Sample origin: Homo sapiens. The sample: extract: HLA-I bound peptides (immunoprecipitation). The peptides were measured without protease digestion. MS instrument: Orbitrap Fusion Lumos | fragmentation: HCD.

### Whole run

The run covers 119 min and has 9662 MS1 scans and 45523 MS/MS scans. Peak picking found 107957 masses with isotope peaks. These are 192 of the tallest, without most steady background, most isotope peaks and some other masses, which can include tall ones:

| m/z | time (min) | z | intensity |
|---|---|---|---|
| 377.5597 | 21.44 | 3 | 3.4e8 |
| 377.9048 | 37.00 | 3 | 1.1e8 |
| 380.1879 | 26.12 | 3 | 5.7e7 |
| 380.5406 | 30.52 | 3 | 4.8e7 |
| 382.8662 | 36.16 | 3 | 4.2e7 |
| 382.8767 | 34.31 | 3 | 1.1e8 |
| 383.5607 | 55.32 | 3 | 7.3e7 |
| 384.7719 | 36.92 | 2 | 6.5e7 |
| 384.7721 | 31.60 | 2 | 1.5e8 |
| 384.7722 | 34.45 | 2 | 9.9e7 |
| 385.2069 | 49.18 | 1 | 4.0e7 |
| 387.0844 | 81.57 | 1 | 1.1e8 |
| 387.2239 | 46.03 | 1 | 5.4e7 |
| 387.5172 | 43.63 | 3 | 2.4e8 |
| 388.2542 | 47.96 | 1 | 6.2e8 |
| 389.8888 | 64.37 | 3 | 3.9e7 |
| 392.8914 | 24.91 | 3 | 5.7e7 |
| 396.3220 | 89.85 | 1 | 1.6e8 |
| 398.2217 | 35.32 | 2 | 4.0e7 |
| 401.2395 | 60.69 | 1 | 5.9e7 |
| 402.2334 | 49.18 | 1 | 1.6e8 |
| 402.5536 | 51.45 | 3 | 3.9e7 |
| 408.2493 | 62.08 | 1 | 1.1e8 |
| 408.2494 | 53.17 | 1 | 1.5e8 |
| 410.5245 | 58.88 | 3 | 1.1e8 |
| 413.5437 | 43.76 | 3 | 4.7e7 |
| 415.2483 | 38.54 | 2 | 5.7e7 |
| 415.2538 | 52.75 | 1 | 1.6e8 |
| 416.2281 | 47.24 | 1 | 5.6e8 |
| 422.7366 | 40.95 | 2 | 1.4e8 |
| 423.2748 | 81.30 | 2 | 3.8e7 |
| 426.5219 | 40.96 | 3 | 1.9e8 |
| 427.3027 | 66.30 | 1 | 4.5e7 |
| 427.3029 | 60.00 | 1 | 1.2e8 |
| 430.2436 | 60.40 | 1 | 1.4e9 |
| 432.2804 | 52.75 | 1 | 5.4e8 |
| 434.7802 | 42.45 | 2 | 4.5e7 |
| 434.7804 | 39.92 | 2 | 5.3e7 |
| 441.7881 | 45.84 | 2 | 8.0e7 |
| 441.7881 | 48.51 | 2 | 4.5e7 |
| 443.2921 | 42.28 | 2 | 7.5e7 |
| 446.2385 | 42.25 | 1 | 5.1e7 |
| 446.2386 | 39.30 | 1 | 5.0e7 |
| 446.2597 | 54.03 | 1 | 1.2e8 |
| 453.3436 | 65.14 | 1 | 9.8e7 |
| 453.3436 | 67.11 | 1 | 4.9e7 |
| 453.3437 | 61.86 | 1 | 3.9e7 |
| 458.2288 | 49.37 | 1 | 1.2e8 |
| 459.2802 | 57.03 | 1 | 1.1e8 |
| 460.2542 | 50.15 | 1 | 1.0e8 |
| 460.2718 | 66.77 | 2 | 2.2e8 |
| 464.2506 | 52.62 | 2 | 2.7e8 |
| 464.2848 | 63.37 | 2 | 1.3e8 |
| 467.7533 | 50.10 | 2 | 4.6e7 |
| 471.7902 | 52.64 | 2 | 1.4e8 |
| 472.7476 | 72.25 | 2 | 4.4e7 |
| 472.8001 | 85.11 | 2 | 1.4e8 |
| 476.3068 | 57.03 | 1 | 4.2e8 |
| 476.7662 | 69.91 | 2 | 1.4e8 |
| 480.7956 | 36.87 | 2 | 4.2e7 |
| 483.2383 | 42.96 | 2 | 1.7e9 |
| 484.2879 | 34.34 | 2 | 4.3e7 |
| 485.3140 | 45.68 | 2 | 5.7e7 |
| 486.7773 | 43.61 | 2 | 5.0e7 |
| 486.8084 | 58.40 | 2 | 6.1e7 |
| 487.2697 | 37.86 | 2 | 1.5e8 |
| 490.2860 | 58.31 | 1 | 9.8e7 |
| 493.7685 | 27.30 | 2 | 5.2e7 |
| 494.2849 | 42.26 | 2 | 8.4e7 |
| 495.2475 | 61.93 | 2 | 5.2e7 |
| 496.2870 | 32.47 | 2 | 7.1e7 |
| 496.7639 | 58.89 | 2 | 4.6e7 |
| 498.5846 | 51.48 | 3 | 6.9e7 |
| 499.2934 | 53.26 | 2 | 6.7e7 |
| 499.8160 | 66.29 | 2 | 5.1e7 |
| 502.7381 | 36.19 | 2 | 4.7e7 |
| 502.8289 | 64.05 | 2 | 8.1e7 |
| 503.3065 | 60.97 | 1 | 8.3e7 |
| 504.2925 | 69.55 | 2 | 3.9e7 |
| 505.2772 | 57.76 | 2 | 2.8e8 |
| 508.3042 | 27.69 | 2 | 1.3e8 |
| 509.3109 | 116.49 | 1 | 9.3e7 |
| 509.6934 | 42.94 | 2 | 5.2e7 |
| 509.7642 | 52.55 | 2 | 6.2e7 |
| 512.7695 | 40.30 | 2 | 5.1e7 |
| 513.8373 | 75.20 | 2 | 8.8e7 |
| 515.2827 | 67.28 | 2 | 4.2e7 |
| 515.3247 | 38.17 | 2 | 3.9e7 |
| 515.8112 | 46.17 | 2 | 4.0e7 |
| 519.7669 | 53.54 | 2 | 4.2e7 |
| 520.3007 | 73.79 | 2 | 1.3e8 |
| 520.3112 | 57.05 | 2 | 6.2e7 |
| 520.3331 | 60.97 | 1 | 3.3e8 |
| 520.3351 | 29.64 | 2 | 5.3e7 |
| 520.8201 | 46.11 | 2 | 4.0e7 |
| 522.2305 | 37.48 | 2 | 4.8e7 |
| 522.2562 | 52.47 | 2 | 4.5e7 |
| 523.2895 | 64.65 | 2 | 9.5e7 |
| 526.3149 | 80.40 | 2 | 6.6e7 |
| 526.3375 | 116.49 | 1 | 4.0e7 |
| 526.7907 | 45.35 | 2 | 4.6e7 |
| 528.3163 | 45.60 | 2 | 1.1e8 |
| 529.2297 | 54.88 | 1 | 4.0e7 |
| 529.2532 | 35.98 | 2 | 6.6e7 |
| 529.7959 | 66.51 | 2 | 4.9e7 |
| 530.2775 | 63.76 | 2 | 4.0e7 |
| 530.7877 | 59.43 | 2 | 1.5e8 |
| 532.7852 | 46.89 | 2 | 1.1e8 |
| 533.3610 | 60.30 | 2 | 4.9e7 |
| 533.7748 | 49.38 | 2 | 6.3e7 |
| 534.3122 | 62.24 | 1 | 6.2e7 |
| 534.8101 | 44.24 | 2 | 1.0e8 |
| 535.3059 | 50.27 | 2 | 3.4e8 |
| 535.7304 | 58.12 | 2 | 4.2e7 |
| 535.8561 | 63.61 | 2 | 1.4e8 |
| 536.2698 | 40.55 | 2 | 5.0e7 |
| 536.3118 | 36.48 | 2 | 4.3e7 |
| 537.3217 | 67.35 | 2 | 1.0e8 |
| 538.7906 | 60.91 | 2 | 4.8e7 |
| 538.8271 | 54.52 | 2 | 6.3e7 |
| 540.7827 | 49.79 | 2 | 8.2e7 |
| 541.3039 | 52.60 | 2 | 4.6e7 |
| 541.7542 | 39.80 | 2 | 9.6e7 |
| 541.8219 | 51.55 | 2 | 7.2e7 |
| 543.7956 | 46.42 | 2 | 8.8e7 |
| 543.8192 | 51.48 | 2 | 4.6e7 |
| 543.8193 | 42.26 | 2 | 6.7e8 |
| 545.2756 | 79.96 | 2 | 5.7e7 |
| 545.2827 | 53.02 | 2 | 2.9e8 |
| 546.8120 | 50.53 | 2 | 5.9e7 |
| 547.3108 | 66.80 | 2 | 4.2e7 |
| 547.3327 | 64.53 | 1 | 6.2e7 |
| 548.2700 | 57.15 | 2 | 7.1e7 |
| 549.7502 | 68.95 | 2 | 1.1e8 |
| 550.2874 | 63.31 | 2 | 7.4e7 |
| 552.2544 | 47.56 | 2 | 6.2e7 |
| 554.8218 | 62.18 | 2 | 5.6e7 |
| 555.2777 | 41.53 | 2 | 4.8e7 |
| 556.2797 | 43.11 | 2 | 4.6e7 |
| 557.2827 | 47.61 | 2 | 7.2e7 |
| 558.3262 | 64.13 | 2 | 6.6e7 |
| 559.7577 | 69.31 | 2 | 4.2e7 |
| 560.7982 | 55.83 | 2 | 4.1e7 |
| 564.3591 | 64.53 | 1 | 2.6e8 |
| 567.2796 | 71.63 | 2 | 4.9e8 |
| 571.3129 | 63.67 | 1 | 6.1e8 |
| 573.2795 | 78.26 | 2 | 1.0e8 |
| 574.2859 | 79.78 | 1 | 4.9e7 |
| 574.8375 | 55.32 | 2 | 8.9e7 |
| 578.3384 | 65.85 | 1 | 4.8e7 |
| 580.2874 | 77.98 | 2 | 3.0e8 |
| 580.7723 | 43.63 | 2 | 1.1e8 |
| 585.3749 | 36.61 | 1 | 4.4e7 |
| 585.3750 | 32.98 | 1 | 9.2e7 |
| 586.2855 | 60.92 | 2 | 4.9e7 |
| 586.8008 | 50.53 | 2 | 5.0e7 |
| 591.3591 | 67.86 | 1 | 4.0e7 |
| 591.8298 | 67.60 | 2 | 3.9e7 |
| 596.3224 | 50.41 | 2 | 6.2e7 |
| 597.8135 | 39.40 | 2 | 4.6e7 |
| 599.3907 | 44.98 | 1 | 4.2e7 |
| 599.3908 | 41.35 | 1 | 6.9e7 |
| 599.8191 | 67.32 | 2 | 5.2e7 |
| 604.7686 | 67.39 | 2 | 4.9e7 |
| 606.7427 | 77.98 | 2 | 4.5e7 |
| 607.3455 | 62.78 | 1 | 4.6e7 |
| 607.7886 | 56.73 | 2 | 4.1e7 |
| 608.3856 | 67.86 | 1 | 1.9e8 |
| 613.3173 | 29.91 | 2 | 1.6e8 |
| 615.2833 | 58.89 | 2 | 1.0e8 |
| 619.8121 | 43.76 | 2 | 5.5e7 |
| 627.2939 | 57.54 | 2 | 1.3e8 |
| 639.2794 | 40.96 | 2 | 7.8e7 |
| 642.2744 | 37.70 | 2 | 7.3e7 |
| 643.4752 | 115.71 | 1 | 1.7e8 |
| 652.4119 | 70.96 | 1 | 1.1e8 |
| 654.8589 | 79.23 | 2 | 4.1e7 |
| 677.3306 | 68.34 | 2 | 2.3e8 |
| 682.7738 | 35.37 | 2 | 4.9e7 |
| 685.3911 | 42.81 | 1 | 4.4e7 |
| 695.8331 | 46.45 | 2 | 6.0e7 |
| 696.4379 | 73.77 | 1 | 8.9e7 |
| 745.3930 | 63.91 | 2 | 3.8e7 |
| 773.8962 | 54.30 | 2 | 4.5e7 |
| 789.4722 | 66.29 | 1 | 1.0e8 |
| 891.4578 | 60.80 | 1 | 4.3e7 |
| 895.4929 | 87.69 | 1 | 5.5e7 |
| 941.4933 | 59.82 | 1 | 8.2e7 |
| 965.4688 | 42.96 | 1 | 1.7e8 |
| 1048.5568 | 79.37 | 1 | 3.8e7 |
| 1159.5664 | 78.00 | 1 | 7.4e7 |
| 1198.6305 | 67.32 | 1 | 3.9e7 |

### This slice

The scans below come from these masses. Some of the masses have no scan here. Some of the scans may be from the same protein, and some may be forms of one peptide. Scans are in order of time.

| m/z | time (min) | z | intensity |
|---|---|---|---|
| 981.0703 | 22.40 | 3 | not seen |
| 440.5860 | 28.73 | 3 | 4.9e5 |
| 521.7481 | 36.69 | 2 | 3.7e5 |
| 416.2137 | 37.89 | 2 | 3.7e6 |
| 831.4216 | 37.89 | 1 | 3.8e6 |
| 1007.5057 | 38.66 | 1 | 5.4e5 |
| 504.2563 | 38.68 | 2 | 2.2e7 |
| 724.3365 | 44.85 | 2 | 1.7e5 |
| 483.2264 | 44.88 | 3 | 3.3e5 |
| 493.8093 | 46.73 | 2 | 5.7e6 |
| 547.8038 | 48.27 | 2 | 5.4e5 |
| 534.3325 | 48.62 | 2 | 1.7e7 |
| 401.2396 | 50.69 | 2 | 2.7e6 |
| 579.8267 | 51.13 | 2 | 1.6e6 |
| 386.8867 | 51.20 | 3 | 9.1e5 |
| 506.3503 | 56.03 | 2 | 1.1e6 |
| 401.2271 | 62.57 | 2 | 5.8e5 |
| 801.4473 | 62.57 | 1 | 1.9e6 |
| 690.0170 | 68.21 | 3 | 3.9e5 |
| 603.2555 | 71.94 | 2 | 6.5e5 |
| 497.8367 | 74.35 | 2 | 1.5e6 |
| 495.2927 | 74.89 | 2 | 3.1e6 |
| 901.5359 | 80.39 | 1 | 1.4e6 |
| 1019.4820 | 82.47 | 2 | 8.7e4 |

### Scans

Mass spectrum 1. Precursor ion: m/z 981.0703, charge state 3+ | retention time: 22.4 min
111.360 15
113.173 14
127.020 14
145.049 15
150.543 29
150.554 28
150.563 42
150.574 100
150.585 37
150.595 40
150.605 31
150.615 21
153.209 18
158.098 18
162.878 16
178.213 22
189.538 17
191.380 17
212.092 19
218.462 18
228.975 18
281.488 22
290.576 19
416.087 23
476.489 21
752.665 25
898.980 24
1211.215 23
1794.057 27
Candidate: unknown

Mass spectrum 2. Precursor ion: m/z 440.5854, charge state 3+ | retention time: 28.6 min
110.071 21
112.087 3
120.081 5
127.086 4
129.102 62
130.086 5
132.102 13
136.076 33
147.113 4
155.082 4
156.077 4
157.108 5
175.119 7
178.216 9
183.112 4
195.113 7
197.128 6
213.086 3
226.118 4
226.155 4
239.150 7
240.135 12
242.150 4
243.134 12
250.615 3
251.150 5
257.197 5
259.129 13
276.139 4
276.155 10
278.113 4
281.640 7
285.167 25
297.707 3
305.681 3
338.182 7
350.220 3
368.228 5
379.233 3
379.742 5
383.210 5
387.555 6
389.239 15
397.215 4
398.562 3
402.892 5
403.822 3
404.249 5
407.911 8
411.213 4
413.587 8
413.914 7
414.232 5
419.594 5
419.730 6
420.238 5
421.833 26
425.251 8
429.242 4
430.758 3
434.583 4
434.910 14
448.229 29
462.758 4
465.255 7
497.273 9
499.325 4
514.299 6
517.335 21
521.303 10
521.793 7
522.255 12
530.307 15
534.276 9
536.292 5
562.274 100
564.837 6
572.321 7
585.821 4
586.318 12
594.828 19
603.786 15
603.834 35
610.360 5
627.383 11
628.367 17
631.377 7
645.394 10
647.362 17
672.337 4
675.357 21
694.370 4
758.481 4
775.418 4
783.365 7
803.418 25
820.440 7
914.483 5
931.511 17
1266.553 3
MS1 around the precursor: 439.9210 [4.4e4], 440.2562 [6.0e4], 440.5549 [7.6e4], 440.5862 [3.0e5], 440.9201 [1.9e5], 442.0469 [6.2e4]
Candidate: RQYNIQKKEI (confidence 0.99)
From: Parafibromin (CDC73, Q6P1J9)
Fragment annotation: y1 = 132.10 | y3 = 389.24 | y4 = 517.34 | y5 = 645.39 | y6 = 758.48 | y6^2 = 379.74 | b2 = 285.17 | b3 = 448.23 | b4 = 562.27 | b4^2 = 281.64 | b5 = 675.36 | b5^2 = 338.18 | b6 = 803.42 | b7 = 931.51 | b8^2 = 530.31 | b9^2 = 594.83 | y2-H2O = 243.13 | y4-H2O = 499.33 | y5-H2O = 627.38 | y5-NH3 = 628.37 | b7-NH3 = 914.48 | b8-H2O^2 = 521.30 | b8-NH3^2 = 521.79 | b9-H2O^2 = 585.82 | b9-NH3^2 = 586.32 | a3 = 420.24 | a4 = 534.28 | a5 = 647.36 | a6 = 775.42 | prec-H2O^3 = 434.58 | prec-NH3^3 = 434.91 | int. IQ = 242.15 | int. KK = 257.20 | int. YN = 278.11 | int. QKKE = 514.30 | immonium R-NH3 = 112.09 | immonium Y = 136.08

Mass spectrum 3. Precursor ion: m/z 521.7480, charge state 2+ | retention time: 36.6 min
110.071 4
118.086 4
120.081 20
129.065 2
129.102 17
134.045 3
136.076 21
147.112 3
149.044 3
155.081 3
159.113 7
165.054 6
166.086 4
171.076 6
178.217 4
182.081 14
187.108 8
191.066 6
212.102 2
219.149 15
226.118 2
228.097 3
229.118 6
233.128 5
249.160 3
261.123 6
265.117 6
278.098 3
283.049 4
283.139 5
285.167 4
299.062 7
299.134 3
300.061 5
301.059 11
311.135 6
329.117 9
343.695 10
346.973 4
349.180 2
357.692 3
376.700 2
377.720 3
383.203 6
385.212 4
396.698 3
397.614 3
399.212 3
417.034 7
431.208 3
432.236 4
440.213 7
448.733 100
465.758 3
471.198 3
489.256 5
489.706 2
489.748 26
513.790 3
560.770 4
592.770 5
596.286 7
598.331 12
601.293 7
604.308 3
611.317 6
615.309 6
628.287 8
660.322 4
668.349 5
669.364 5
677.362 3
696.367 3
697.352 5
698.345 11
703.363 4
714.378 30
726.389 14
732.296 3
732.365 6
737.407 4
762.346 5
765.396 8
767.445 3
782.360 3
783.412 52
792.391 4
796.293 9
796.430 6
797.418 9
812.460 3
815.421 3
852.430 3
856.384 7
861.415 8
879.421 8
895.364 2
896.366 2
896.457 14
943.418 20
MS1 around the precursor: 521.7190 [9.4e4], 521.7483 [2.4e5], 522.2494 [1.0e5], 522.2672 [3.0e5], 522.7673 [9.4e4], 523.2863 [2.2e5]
Candidate: VSDKGNLM(+15.99)Y (confidence 0.99)
From: Glutamate receptor ionotropic, NMDA 2A (GRIN2A, Q12879)
Fragment annotation: y1 = 182.08 | y2 = 329.12 | y7 = 856.38 | y8 = 943.42 | b2 = 187.11 | b6 = 601.29 | b7 = 714.38 | b7^2 = 357.69 | b8 = 861.42 | b8^2 = 431.21 | y2-CH4SO = 265.12 | y6-CH4SO = 677.36 | y7-CH4SO = 792.39 | y8-CH4SO = 879.42 | b7-H2O = 696.37 | b7-NH3 = 697.35 | b7-NH3^2 = 349.18 | b8-CH4SO = 797.42 | a2 = 159.11 | prec-CH4SO^2 = 489.75 | immonium Y = 136.08

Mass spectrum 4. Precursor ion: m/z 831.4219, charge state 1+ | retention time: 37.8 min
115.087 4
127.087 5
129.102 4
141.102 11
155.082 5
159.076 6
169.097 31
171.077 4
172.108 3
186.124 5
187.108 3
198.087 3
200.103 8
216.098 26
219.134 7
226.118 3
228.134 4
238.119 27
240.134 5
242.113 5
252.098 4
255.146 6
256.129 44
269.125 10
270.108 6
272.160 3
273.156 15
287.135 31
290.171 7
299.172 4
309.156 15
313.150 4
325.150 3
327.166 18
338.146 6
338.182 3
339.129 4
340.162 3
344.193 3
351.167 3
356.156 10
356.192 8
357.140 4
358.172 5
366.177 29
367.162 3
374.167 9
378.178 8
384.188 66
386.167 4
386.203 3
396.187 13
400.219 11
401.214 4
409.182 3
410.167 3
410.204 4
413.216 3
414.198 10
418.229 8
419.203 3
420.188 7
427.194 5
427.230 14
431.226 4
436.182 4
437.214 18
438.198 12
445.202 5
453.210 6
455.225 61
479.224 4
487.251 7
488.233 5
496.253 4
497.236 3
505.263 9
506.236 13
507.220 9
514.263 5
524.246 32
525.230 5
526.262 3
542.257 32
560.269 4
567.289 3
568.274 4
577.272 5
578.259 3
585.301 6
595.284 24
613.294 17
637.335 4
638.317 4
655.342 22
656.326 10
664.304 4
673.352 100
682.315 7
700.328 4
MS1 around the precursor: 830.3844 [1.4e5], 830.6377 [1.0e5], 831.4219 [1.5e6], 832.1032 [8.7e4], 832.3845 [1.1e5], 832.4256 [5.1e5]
Candidate: SAPASQASL (confidence 0.99)
From: Nuclear mitotic apparatus protein 1 (NUMA1, Q14980)
Fragment annotation: y2 = 219.13 | y3 = 290.17 | y4 = 418.23 | y5 = 505.26 | y7 = 673.35 | b2 = 159.08 | b3 = 256.13 | b4 = 327.17 | b5 = 414.20 | b6 = 542.26 | b7 = 613.29 | b8 = 700.33 | y3-H2O = 272.16 | y4-H2O = 400.22 | y5-H2O = 487.25 | y5-NH3 = 488.23 | y7-H2O = 655.34 | y7-NH3 = 656.33 | b4-H2O = 309.16 | b5-H2O = 396.19 | b6-H2O = 524.25 | b6-NH3 = 525.23 | b7-H2O = 595.28 | b8-H2O = 682.32 | a3 = 228.13 | a4 = 299.17 | a5 = 386.20 | a6 = 514.26 | a7 = 585.30 | int. APA = 240.13 | int. ASQ-H2O = 269.13 | int. ASQ = 287.14 | int. ASQA = 358.17 | int. SQAS = 374.17 | int. PASQ = 384.19 | int. PASQA = 455.23

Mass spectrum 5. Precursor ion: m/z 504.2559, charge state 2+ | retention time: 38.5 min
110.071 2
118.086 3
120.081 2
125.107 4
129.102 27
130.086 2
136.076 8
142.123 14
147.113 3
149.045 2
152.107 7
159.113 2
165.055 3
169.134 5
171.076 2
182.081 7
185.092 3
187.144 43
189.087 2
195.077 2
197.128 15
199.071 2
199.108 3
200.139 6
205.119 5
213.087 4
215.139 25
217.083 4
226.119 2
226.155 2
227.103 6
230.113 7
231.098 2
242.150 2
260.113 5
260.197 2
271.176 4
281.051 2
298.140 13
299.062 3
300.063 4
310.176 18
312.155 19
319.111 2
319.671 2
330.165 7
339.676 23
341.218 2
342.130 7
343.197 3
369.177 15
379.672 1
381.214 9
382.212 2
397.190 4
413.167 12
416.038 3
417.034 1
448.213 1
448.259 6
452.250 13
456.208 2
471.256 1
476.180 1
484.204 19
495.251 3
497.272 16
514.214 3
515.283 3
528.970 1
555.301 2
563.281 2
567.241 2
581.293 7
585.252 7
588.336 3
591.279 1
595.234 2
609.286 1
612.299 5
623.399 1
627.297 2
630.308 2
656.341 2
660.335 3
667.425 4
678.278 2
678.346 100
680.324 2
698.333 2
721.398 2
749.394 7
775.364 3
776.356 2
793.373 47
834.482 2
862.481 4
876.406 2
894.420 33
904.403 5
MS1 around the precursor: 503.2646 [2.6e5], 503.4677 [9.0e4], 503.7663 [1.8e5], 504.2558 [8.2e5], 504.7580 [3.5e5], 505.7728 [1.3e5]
Candidate: LTDPEAAKY (confidence 0.99)
From: Lysosomal acid glucosylceramidase (GBA1, P04062)
Fragment annotation: y1 = 182.08 | y2 = 310.18 | y3 = 381.21 | y4 = 452.25 | y5 = 581.29 | y6 = 678.35 | y6^2 = 339.68 | y7 = 793.37 | y7^2 = 397.19 | y8 = 894.42 | b2 = 215.14 | b3 = 330.17 | b6 = 627.30 | b7 = 698.33 | y5-H2O = 563.28 | y6-H2O = 660.34 | y7-H2O = 775.36 | y8-H2O = 876.41 | b2-H2O = 197.13 | b3-H2O = 312.16 | b6-H2O = 609.29 | b7-H2O = 680.32 | a2 = 187.14 | prec-H2O^2 = 495.25 | int. DP-CO = 185.09 | int. TD-CO = 189.09 | int. TD-H2O = 199.07 | int. PE-CO = 199.11 | int. AK = 200.14 | int. DP = 213.09 | int. TD = 217.08 | int. PE = 227.10 | int. AAK = 271.18 | int. PEA = 298.14 | int. DPE = 342.13 | int. PEAA = 369.18 | int. DPEA = 413.17 | int. PEAAK = 497.27 | immonium Y = 136.08

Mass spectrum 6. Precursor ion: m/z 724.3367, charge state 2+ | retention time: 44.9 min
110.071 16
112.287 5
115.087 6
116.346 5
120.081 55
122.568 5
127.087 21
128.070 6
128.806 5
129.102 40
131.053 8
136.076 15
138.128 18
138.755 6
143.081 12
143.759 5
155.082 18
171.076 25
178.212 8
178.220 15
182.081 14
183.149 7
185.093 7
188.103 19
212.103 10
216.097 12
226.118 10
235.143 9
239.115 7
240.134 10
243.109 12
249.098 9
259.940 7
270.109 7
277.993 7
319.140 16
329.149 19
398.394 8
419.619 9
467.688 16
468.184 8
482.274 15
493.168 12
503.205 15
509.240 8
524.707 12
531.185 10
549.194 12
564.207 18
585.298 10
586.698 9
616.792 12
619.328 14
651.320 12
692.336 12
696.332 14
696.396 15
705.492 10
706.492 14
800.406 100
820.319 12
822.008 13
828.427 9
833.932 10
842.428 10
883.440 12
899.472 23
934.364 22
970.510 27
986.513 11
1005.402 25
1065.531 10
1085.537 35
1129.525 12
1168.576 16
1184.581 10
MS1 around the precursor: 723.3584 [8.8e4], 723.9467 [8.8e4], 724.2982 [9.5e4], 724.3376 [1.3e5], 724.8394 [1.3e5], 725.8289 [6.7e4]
Candidate: NTM(+15.99)DAVPRIDHY (confidence 0.99)
From: Solute carrier family 12 member 2 (SLC12A2, P55011)
Fragment annotation: y1 = 182.08 | y2 = 319.14 | y6 = 800.41 | y7 = 899.47 | y8 = 970.51 | y9 = 1085.54 | y10^2 = 616.79 | b2 = 216.10 | b5 = 549.19 | b10 = 1129.53 | y10-CH4SO = 1168.58 | b5-H2O = 531.19 | b10-CH4SO = 1065.53 | a2 = 188.10 | prec-CH4SO^2 = 692.34 | int. PRID = 482.27 | int. PRIDH = 619.33 | immonium H = 110.07 | immonium Y = 136.08

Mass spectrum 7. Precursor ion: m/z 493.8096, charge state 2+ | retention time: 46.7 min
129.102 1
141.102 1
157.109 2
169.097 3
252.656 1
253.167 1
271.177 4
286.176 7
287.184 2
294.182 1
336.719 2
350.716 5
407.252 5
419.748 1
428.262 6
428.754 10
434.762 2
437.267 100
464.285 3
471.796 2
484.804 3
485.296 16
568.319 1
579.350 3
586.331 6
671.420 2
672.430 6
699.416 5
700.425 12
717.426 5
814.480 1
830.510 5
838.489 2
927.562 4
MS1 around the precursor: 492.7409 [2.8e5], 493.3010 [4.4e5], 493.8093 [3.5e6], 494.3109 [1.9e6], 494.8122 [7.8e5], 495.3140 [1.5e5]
Candidate: not identified

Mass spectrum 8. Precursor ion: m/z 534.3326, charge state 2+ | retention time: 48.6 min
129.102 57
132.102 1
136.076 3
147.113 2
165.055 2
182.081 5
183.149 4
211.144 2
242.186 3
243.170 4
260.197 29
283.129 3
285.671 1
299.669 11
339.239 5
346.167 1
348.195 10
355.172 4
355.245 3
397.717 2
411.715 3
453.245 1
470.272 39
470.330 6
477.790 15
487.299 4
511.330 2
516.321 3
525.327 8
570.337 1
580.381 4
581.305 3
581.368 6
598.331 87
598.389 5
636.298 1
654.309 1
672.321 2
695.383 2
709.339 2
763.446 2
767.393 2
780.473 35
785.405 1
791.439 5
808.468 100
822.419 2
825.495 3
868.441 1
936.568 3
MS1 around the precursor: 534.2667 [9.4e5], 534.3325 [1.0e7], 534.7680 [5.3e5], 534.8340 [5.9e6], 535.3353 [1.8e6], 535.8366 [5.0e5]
Candidate: RVVDQPLKL (confidence 0.99)
From: Parafibromin (CDC73, Q6P1J9)
Fragment annotation: y1 = 132.10 | y2 = 260.20 | y4 = 470.33 | y5 = 598.39 | b3 = 355.25 | b4 = 470.27 | b5 = 598.33 | b5^2 = 299.67 | b6 = 695.38 | b6^2 = 348.20 | b7 = 808.47 | b8 = 936.57 | y2-H2O = 242.19 | y2-NH3 = 243.17 | y5-NH3 = 581.37 | b4-NH3 = 453.25 | b5-NH3 = 581.31 | b7-NH3 = 791.44 | a5 = 570.34 | a7 = 780.47 | prec-H2O^2 = 525.33 | int. PL-CO = 183.15 | int. PL = 211.14 | int. PLK = 339.24

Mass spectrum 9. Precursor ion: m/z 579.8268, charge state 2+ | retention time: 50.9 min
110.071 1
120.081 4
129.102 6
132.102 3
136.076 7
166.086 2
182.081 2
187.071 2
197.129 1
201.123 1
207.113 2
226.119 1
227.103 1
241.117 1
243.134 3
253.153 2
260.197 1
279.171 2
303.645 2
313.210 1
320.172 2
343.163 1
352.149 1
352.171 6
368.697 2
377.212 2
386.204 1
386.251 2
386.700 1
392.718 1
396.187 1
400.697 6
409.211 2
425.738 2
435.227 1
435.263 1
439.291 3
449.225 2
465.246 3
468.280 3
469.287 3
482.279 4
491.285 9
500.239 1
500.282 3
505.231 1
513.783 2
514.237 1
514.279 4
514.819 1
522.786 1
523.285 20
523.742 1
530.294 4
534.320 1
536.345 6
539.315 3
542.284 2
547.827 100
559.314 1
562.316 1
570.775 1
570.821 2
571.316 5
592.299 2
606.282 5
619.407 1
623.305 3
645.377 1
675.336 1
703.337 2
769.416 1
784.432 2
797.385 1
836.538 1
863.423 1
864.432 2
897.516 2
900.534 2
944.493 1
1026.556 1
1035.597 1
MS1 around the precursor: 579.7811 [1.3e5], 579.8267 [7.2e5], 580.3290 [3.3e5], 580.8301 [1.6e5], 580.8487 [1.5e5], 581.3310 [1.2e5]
Candidate: RRM(+15.99)YPPPLI (confidence 0.98)
From: WW domain binding protein VOPP1 (VOPP1, Q96AW1)
Fragment annotation: y1 = 132.10 | y4 = 439.29 | y5 = 536.35 | b2 = 313.21 | b4 = 623.31 | b6^2 = 409.21 | b8^2 = 514.28 | b4-CH4SO = 559.31 | b4-NH3 = 606.28 | b4-NH3^2 = 303.65 | b5-NH3 = 703.34 | b5-NH3^2 = 352.17 | b6-NH3^2 = 400.70 | b7-NH3^2 = 449.23 | prec-CH4SO^2 = 547.83 | prec-H2O^2 = 570.82 | prec-NH3^2 = 571.32 | immonium Y = 136.08

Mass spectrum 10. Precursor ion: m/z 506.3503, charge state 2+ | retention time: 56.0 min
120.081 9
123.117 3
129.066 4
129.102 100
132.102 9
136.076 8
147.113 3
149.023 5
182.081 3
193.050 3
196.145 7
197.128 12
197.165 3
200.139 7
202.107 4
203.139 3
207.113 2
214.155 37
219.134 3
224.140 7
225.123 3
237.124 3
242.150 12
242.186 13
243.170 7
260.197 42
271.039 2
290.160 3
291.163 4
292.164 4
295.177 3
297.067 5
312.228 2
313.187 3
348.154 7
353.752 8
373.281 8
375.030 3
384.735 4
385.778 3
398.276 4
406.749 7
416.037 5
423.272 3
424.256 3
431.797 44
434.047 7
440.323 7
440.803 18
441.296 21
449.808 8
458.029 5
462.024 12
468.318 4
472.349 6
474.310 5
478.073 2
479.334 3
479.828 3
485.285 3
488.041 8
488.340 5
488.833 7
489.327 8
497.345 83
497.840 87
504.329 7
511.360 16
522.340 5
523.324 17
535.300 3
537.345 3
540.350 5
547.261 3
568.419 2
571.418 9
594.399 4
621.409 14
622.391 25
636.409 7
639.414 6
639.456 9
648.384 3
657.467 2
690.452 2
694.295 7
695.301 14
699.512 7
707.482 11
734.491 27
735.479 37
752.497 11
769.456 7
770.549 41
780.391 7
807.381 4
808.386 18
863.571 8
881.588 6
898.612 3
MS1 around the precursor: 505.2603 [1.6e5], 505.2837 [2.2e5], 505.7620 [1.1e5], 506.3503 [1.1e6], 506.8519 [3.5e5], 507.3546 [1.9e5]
Candidate: QIAKVVIKI (confidence 0.99)
From: MYND-type zinc finger-containing chromatin reader ZMYND8 (ZMYND8, Q9ULU4)
Fragment annotation: y1 = 132.10 | y2 = 260.20 | y3 = 373.28 | y4 = 472.35 | y5 = 571.42 | y6 = 699.51 | y7 = 770.55 | y7^2 = 385.78 | b2 = 242.15 | b3 = 313.19 | b5 = 540.35 | b6 = 639.41 | b7 = 752.50 | b8^2 = 440.80 | y2-H2O = 242.19 | y2-NH3 = 243.17 | b2-H2O = 224.14 | b2-NH3 = 225.12 | b3-H2O = 295.18 | b4-H2O = 423.27 | b4-NH3 = 424.26 | b5-H2O = 522.34 | b5-NH3 = 523.32 | b6-H2O = 621.41 | b6-NH3 = 622.39 | b7-H2O = 734.49 | b7-NH3 = 735.48 | b8-NH3 = 863.57 | b8-H2O^2 = 431.80 | a2 = 214.16 | prec-H2O^2 = 497.35 | prec-NH3^2 = 497.84 | int. AK = 200.14 | int. VVI = 312.23 | int. AKVV = 398.28 | int. KVVI = 440.32

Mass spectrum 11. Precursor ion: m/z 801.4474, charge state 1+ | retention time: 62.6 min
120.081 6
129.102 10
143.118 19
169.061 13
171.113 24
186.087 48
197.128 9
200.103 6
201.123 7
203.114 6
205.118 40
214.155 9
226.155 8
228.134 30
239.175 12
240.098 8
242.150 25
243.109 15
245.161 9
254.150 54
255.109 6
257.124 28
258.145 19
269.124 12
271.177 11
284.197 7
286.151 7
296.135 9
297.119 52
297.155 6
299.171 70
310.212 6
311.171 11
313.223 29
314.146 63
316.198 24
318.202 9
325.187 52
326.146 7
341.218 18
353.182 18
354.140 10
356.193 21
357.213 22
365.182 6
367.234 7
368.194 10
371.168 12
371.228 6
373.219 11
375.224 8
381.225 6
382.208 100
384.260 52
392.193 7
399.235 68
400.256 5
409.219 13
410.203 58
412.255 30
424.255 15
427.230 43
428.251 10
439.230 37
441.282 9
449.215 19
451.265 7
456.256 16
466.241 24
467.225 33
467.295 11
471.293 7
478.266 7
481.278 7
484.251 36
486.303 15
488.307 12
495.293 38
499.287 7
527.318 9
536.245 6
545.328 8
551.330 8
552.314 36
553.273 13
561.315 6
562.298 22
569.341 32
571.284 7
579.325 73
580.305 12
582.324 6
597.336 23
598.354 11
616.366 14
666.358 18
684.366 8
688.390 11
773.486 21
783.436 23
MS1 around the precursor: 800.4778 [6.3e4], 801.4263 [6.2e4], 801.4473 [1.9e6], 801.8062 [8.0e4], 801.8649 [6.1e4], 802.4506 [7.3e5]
Candidate: GQAGIGLSV (confidence 0.99)
From: Solute carrier family 12 member 2 (SLC12A2, P55011)
Fragment annotation: y2 = 205.12 | y3 = 318.20 | y4 = 375.22 | y5 = 488.31 | y6 = 545.33 | y7 = 616.37 | b2 = 186.09 | b3 = 257.12 | b4 = 314.15 | b5 = 427.23 | b6 = 484.25 | b7 = 597.34 | b8 = 684.37 | y4-H2O = 357.21 | y6-H2O = 527.32 | y7-H2O = 598.35 | b4-H2O = 296.14 | b4-NH3 = 297.12 | b5-H2O = 409.22 | b5-NH3 = 410.20 | b6-H2O = 466.24 | b6-NH3 = 467.23 | b7-H2O = 579.33 | b7-NH3 = 580.31 | b8-H2O = 666.36 | a4 = 286.15 | a5 = 399.24 | a6 = 456.26 | a7 = 569.34 | prec-H2O = 783.44 | int. GIG = 228.13 | int. AGI = 242.15 | int. GLS = 258.15 | int. IGL = 284.20 | int. AGIG = 299.17 | int. GIGL = 341.22 | int. IGLS = 371.23

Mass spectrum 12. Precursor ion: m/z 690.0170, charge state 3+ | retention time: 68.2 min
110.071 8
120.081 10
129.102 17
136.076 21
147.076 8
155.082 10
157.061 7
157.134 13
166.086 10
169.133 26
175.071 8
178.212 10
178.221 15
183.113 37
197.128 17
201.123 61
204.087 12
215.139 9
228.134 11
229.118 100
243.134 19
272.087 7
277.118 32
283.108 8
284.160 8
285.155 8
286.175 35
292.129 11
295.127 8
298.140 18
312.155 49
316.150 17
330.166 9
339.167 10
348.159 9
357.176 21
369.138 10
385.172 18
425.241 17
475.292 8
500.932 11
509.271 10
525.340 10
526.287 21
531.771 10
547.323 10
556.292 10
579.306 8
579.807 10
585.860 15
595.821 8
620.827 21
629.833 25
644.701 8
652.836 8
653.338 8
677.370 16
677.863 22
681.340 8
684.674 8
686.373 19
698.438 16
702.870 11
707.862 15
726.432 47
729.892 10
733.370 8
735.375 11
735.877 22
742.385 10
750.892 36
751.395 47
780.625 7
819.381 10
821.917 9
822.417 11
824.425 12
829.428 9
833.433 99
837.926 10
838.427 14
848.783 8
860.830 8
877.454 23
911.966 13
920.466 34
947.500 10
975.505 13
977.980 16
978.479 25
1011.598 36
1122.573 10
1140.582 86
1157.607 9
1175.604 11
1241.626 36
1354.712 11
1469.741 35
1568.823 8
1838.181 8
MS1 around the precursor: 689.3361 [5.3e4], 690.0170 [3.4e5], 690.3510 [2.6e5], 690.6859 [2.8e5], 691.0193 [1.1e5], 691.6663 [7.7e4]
Candidate: LDSSPVDLTPRPGSHTIEF (confidence 0.99)
From: 5'-AMP-activated protein kinase catalytic subunit alpha-1 (PRKAA1, Q13131)
Fragment annotation: y1 = 166.09 | y2 = 295.13 | y10 = 1140.58 | y11 = 1241.63 | y12 = 1354.71 | y12^2 = 677.86 | y13 = 1469.74 | y13^2 = 735.38 | y15^2 = 833.43 | y17^2 = 920.47 | y18^2 = 977.98 | b2 = 229.12 | b3 = 316.15 | y2-H2O = 277.12 | y10-H2O = 1122.57 | y15-H2O^2 = 824.43 | b3-H2O = 298.14 | b4-H2O = 385.17 | b16-H2O^2 = 821.92 | a2 = 201.12 | int. SPV = 284.16 | int. PVD = 312.16 | int. DLT = 330.17 | int. PVDL = 425.24 | int. PVDLT = 526.29 | immonium H = 110.07 | immonium F = 120.08 | b16-H2O^2 M+1 = 822.42 | y18^2 M+1 = 978.48

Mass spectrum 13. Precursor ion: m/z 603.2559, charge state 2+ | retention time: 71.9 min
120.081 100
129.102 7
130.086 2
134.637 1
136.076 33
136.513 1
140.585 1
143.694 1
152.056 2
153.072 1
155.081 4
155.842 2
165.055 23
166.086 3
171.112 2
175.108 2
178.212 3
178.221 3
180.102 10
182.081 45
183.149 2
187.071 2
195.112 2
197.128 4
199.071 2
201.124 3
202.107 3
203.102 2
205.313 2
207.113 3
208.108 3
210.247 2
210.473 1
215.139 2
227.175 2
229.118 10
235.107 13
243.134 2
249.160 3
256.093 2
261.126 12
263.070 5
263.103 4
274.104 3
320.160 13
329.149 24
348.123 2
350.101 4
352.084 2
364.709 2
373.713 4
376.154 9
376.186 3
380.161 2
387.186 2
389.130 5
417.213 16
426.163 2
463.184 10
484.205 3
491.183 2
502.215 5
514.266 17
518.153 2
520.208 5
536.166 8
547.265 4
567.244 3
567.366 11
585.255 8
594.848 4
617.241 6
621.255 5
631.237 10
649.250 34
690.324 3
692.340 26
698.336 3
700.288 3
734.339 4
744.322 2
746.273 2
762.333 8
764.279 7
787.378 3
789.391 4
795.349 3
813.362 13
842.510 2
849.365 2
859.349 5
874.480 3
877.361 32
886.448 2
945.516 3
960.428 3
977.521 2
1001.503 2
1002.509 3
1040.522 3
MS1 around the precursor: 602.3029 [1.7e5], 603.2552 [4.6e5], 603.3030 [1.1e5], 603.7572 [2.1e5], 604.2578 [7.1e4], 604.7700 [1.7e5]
Candidate: IM(+15.99)DSGELDFY (confidence 0.99)
From: Glucocorticoid modulatory element-binding protein 2 (GMEB2, Q9UKD1)
Fragment annotation: y1 = 182.08 | y2 = 329.15 | b2 = 261.13 | b3 = 376.15 | b4 = 463.18 | b5 = 520.21 | b6 = 649.25 | b7 = 762.33 | b8 = 877.36 | y3-H2O = 426.16 | b2-CH4SO = 197.13 | b6-CH4SO = 585.26 | b6-H2O = 631.24 | b7-CH4SO = 698.34 | b7-H2O = 744.32 | b8-CH4SO = 813.36 | b8-H2O = 859.35 | b9-CH4SO = 960.43 | a6 = 621.26 | a7 = 734.34 | a8 = 849.37 | int. GE = 187.07 | int. LD-CO = 201.12 | int. EL-CO = 215.14 | int. LD = 229.12 | int. DF-CO = 235.11 | int. EL = 243.13 | int. SGE-H2O = 256.09 | int. M(+15.99)D = 263.07 | int. DF = 263.10 | int. SGE = 274.10 | int. M(+15.99)DS = 350.10 | int. LDF = 376.19 | int. SGEL = 387.19 | int. DSGE = 389.13 | immonium F = 120.08 | immonium Y = 136.08

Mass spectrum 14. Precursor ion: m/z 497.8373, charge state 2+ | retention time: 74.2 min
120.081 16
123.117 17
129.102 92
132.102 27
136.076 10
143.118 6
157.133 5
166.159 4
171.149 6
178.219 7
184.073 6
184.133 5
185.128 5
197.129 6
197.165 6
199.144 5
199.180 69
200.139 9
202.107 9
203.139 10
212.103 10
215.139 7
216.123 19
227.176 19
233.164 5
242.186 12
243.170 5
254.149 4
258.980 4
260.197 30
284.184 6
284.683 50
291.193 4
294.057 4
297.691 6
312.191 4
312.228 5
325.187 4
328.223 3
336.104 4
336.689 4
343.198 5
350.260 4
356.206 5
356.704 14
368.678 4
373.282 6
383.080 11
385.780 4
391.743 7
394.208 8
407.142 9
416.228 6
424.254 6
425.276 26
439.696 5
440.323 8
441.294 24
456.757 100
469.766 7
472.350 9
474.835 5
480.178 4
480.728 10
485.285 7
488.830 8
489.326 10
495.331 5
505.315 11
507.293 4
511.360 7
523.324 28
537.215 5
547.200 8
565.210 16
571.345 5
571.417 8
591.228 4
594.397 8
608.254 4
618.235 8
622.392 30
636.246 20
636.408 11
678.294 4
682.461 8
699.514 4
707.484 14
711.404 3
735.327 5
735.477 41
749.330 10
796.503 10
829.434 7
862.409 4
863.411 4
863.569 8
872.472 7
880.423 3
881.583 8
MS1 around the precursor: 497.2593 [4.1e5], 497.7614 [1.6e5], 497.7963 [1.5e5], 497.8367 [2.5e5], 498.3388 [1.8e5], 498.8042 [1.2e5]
Against scan 10, the neutral mass is about 17.03 Da lighter. Recurring here: scan 10's y1, y2, y3, y4, y5, y6 and y7^2. Moved by the same mass: that scan's b5 to 523.32, b6 to 622.39, b7 to 735.48.
Candidate: (-17.03)-QIAKVVIKI (confidence 0.99)
From: MYND-type zinc finger-containing chromatin reader ZMYND8 (ZMYND8, Q9ULU4)
Fragment annotation: y1 = 132.10 | y2 = 260.20 | y3 = 373.28 | y4 = 472.35 | y5 = 571.42 | y6 = 699.51 | y6^2 = 350.26 | y7^2 = 385.78 | b4 = 424.25 | b5 = 523.32 | b6 = 622.39 | b7 = 735.48 | b8 = 863.57 | y2-H2O = 242.19 | y2-NH3 = 243.17 | b5-H2O = 505.32 | a2 = 197.13 | a5 = 495.33 | a6 = 594.40 | a7 = 707.48 | prec-H2O^2 = 488.83 | prec-NH3^2 = 489.33 | int. VVI = 312.23 | int. KVVI = 440.32

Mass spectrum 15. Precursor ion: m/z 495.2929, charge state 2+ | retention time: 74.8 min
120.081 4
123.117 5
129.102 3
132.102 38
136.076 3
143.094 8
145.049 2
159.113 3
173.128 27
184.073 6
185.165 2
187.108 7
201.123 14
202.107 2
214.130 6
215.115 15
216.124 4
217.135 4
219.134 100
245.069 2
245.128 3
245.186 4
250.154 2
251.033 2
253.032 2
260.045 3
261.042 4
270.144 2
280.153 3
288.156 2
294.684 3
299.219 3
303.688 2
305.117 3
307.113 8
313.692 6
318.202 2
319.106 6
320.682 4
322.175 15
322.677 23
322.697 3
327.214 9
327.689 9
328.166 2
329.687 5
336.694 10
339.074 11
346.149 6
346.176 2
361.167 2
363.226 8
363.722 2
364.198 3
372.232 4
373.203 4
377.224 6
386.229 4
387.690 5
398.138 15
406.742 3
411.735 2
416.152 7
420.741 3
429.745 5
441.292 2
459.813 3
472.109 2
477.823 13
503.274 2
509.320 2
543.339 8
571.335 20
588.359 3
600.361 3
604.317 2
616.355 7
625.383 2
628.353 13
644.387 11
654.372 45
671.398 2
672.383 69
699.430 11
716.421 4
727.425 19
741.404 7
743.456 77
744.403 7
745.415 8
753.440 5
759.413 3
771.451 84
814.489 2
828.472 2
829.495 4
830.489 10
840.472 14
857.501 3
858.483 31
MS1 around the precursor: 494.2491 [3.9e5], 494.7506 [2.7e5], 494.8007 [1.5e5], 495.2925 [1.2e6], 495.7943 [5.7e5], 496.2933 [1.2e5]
Candidate: GRIPFTVSL (confidence 0.99)
From: Sushi domain-containing protein 2 (SUSD2, Q9UGT4)
Fragment annotation: y1 = 132.10 | y2 = 219.13 | y3 = 318.20 | b2 = 214.13 | b3 = 327.21 | b5 = 571.34 | b6 = 672.38 | b6^2 = 336.69 | b7 = 771.45 | b7^2 = 386.23 | b8 = 858.48 | b8^2 = 429.75 | y2-H2O = 201.12 | b6-H2O = 654.37 | b6-H2O^2 = 327.69 | b7-H2O = 753.44 | b7-H2O^2 = 377.22 | b8-H2O = 840.47 | b8-H2O^2 = 420.74 | a3 = 299.22 | a5 = 543.34 | a6 = 644.39 | a7 = 743.46 | a8 = 830.49 | int. VS-CO = 159.11 | int. VS = 187.11 | int. PF-CO = 217.14 | int. PF = 245.13 | int. TVS-H2O = 270.14 | int. TVS = 288.16 | int. PFT-H2O = 328.17 | int. PFT = 346.18 | immonium F = 120.08

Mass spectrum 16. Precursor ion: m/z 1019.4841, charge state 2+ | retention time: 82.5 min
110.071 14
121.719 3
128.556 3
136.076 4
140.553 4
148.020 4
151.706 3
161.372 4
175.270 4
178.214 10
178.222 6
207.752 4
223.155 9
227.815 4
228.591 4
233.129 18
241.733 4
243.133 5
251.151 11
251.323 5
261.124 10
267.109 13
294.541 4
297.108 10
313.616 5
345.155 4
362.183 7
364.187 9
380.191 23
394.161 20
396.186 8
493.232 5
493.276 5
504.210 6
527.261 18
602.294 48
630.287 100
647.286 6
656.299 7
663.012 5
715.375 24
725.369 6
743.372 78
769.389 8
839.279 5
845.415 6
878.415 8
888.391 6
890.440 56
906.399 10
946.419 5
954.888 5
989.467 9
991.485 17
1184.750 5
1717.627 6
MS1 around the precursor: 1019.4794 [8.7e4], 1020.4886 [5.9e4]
Candidate: unidentified

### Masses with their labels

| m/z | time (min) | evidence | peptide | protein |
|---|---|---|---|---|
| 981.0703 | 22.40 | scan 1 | no label | - |
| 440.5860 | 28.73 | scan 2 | RQYNIQKKEI | CDC73 |
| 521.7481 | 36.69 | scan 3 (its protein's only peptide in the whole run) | VSDKGNLM(+15.99)Y | GRIN2A (rests on one peptide) |
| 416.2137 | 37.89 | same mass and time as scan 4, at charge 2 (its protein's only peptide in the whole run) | SAPASQASL | NUMA1 (rests on one peptide) |
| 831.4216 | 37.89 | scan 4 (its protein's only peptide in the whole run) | SAPASQASL | NUMA1 (rests on one peptide) |
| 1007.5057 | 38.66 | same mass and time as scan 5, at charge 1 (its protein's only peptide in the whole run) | LTDPEAAKY | GBA1 (rests on one peptide) |
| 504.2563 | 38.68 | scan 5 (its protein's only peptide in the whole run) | LTDPEAAKY | GBA1 (rests on one peptide) |
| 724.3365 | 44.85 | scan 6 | NTM(+15.99)DAVPRIDHY | SLC12A2 |
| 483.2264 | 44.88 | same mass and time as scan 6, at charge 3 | NTM(+15.99)DAVPRIDHY | SLC12A2 |
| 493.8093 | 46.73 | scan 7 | no label | - |
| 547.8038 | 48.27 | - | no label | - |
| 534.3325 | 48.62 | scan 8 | RVVDQPLKL | CDC73 |
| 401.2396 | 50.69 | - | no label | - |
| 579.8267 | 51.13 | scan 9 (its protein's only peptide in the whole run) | RRM(+15.99)YPPPLI | VOPP1 (rests on one peptide) |
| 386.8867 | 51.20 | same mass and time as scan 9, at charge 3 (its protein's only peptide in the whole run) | RRM(+15.99)YPPPLI | VOPP1 (rests on one peptide) |
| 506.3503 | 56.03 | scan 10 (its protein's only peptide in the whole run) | QIAKVVIKI | ZMYND8 (rests on one peptide) |
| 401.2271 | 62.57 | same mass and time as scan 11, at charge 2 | GQAGIGLSV | SLC12A2 |
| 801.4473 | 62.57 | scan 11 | GQAGIGLSV | SLC12A2 |
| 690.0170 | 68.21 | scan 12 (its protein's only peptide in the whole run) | LDSSPVDLTPRPGSHTIEF | PRKAA1 (rests on one peptide) |
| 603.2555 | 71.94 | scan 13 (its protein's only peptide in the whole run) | IM(+15.99)DSGELDFY | GMEB2 (rests on one peptide) |
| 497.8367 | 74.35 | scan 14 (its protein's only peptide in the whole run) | (-17.03)-QIAKVVIKI | ZMYND8 (rests on one peptide) |
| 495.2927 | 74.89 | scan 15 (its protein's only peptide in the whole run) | GRIPFTVSL | SUSD2 (rests on one peptide) |
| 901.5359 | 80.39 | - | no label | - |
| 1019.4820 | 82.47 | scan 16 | no label | - |

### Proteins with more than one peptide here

- Scans 2 and 8: 2 peptides of Parafibromin (CDC73, Q6P1J9). These scans cover residues 9-18 and 426-434 of its 531 residues.
- Scans 6 and 11: 2 peptides of Solute carrier family 12 member 2 (SLC12A2, P55011). These scans cover residues 216-227 and 313-321 of its 1212 residues.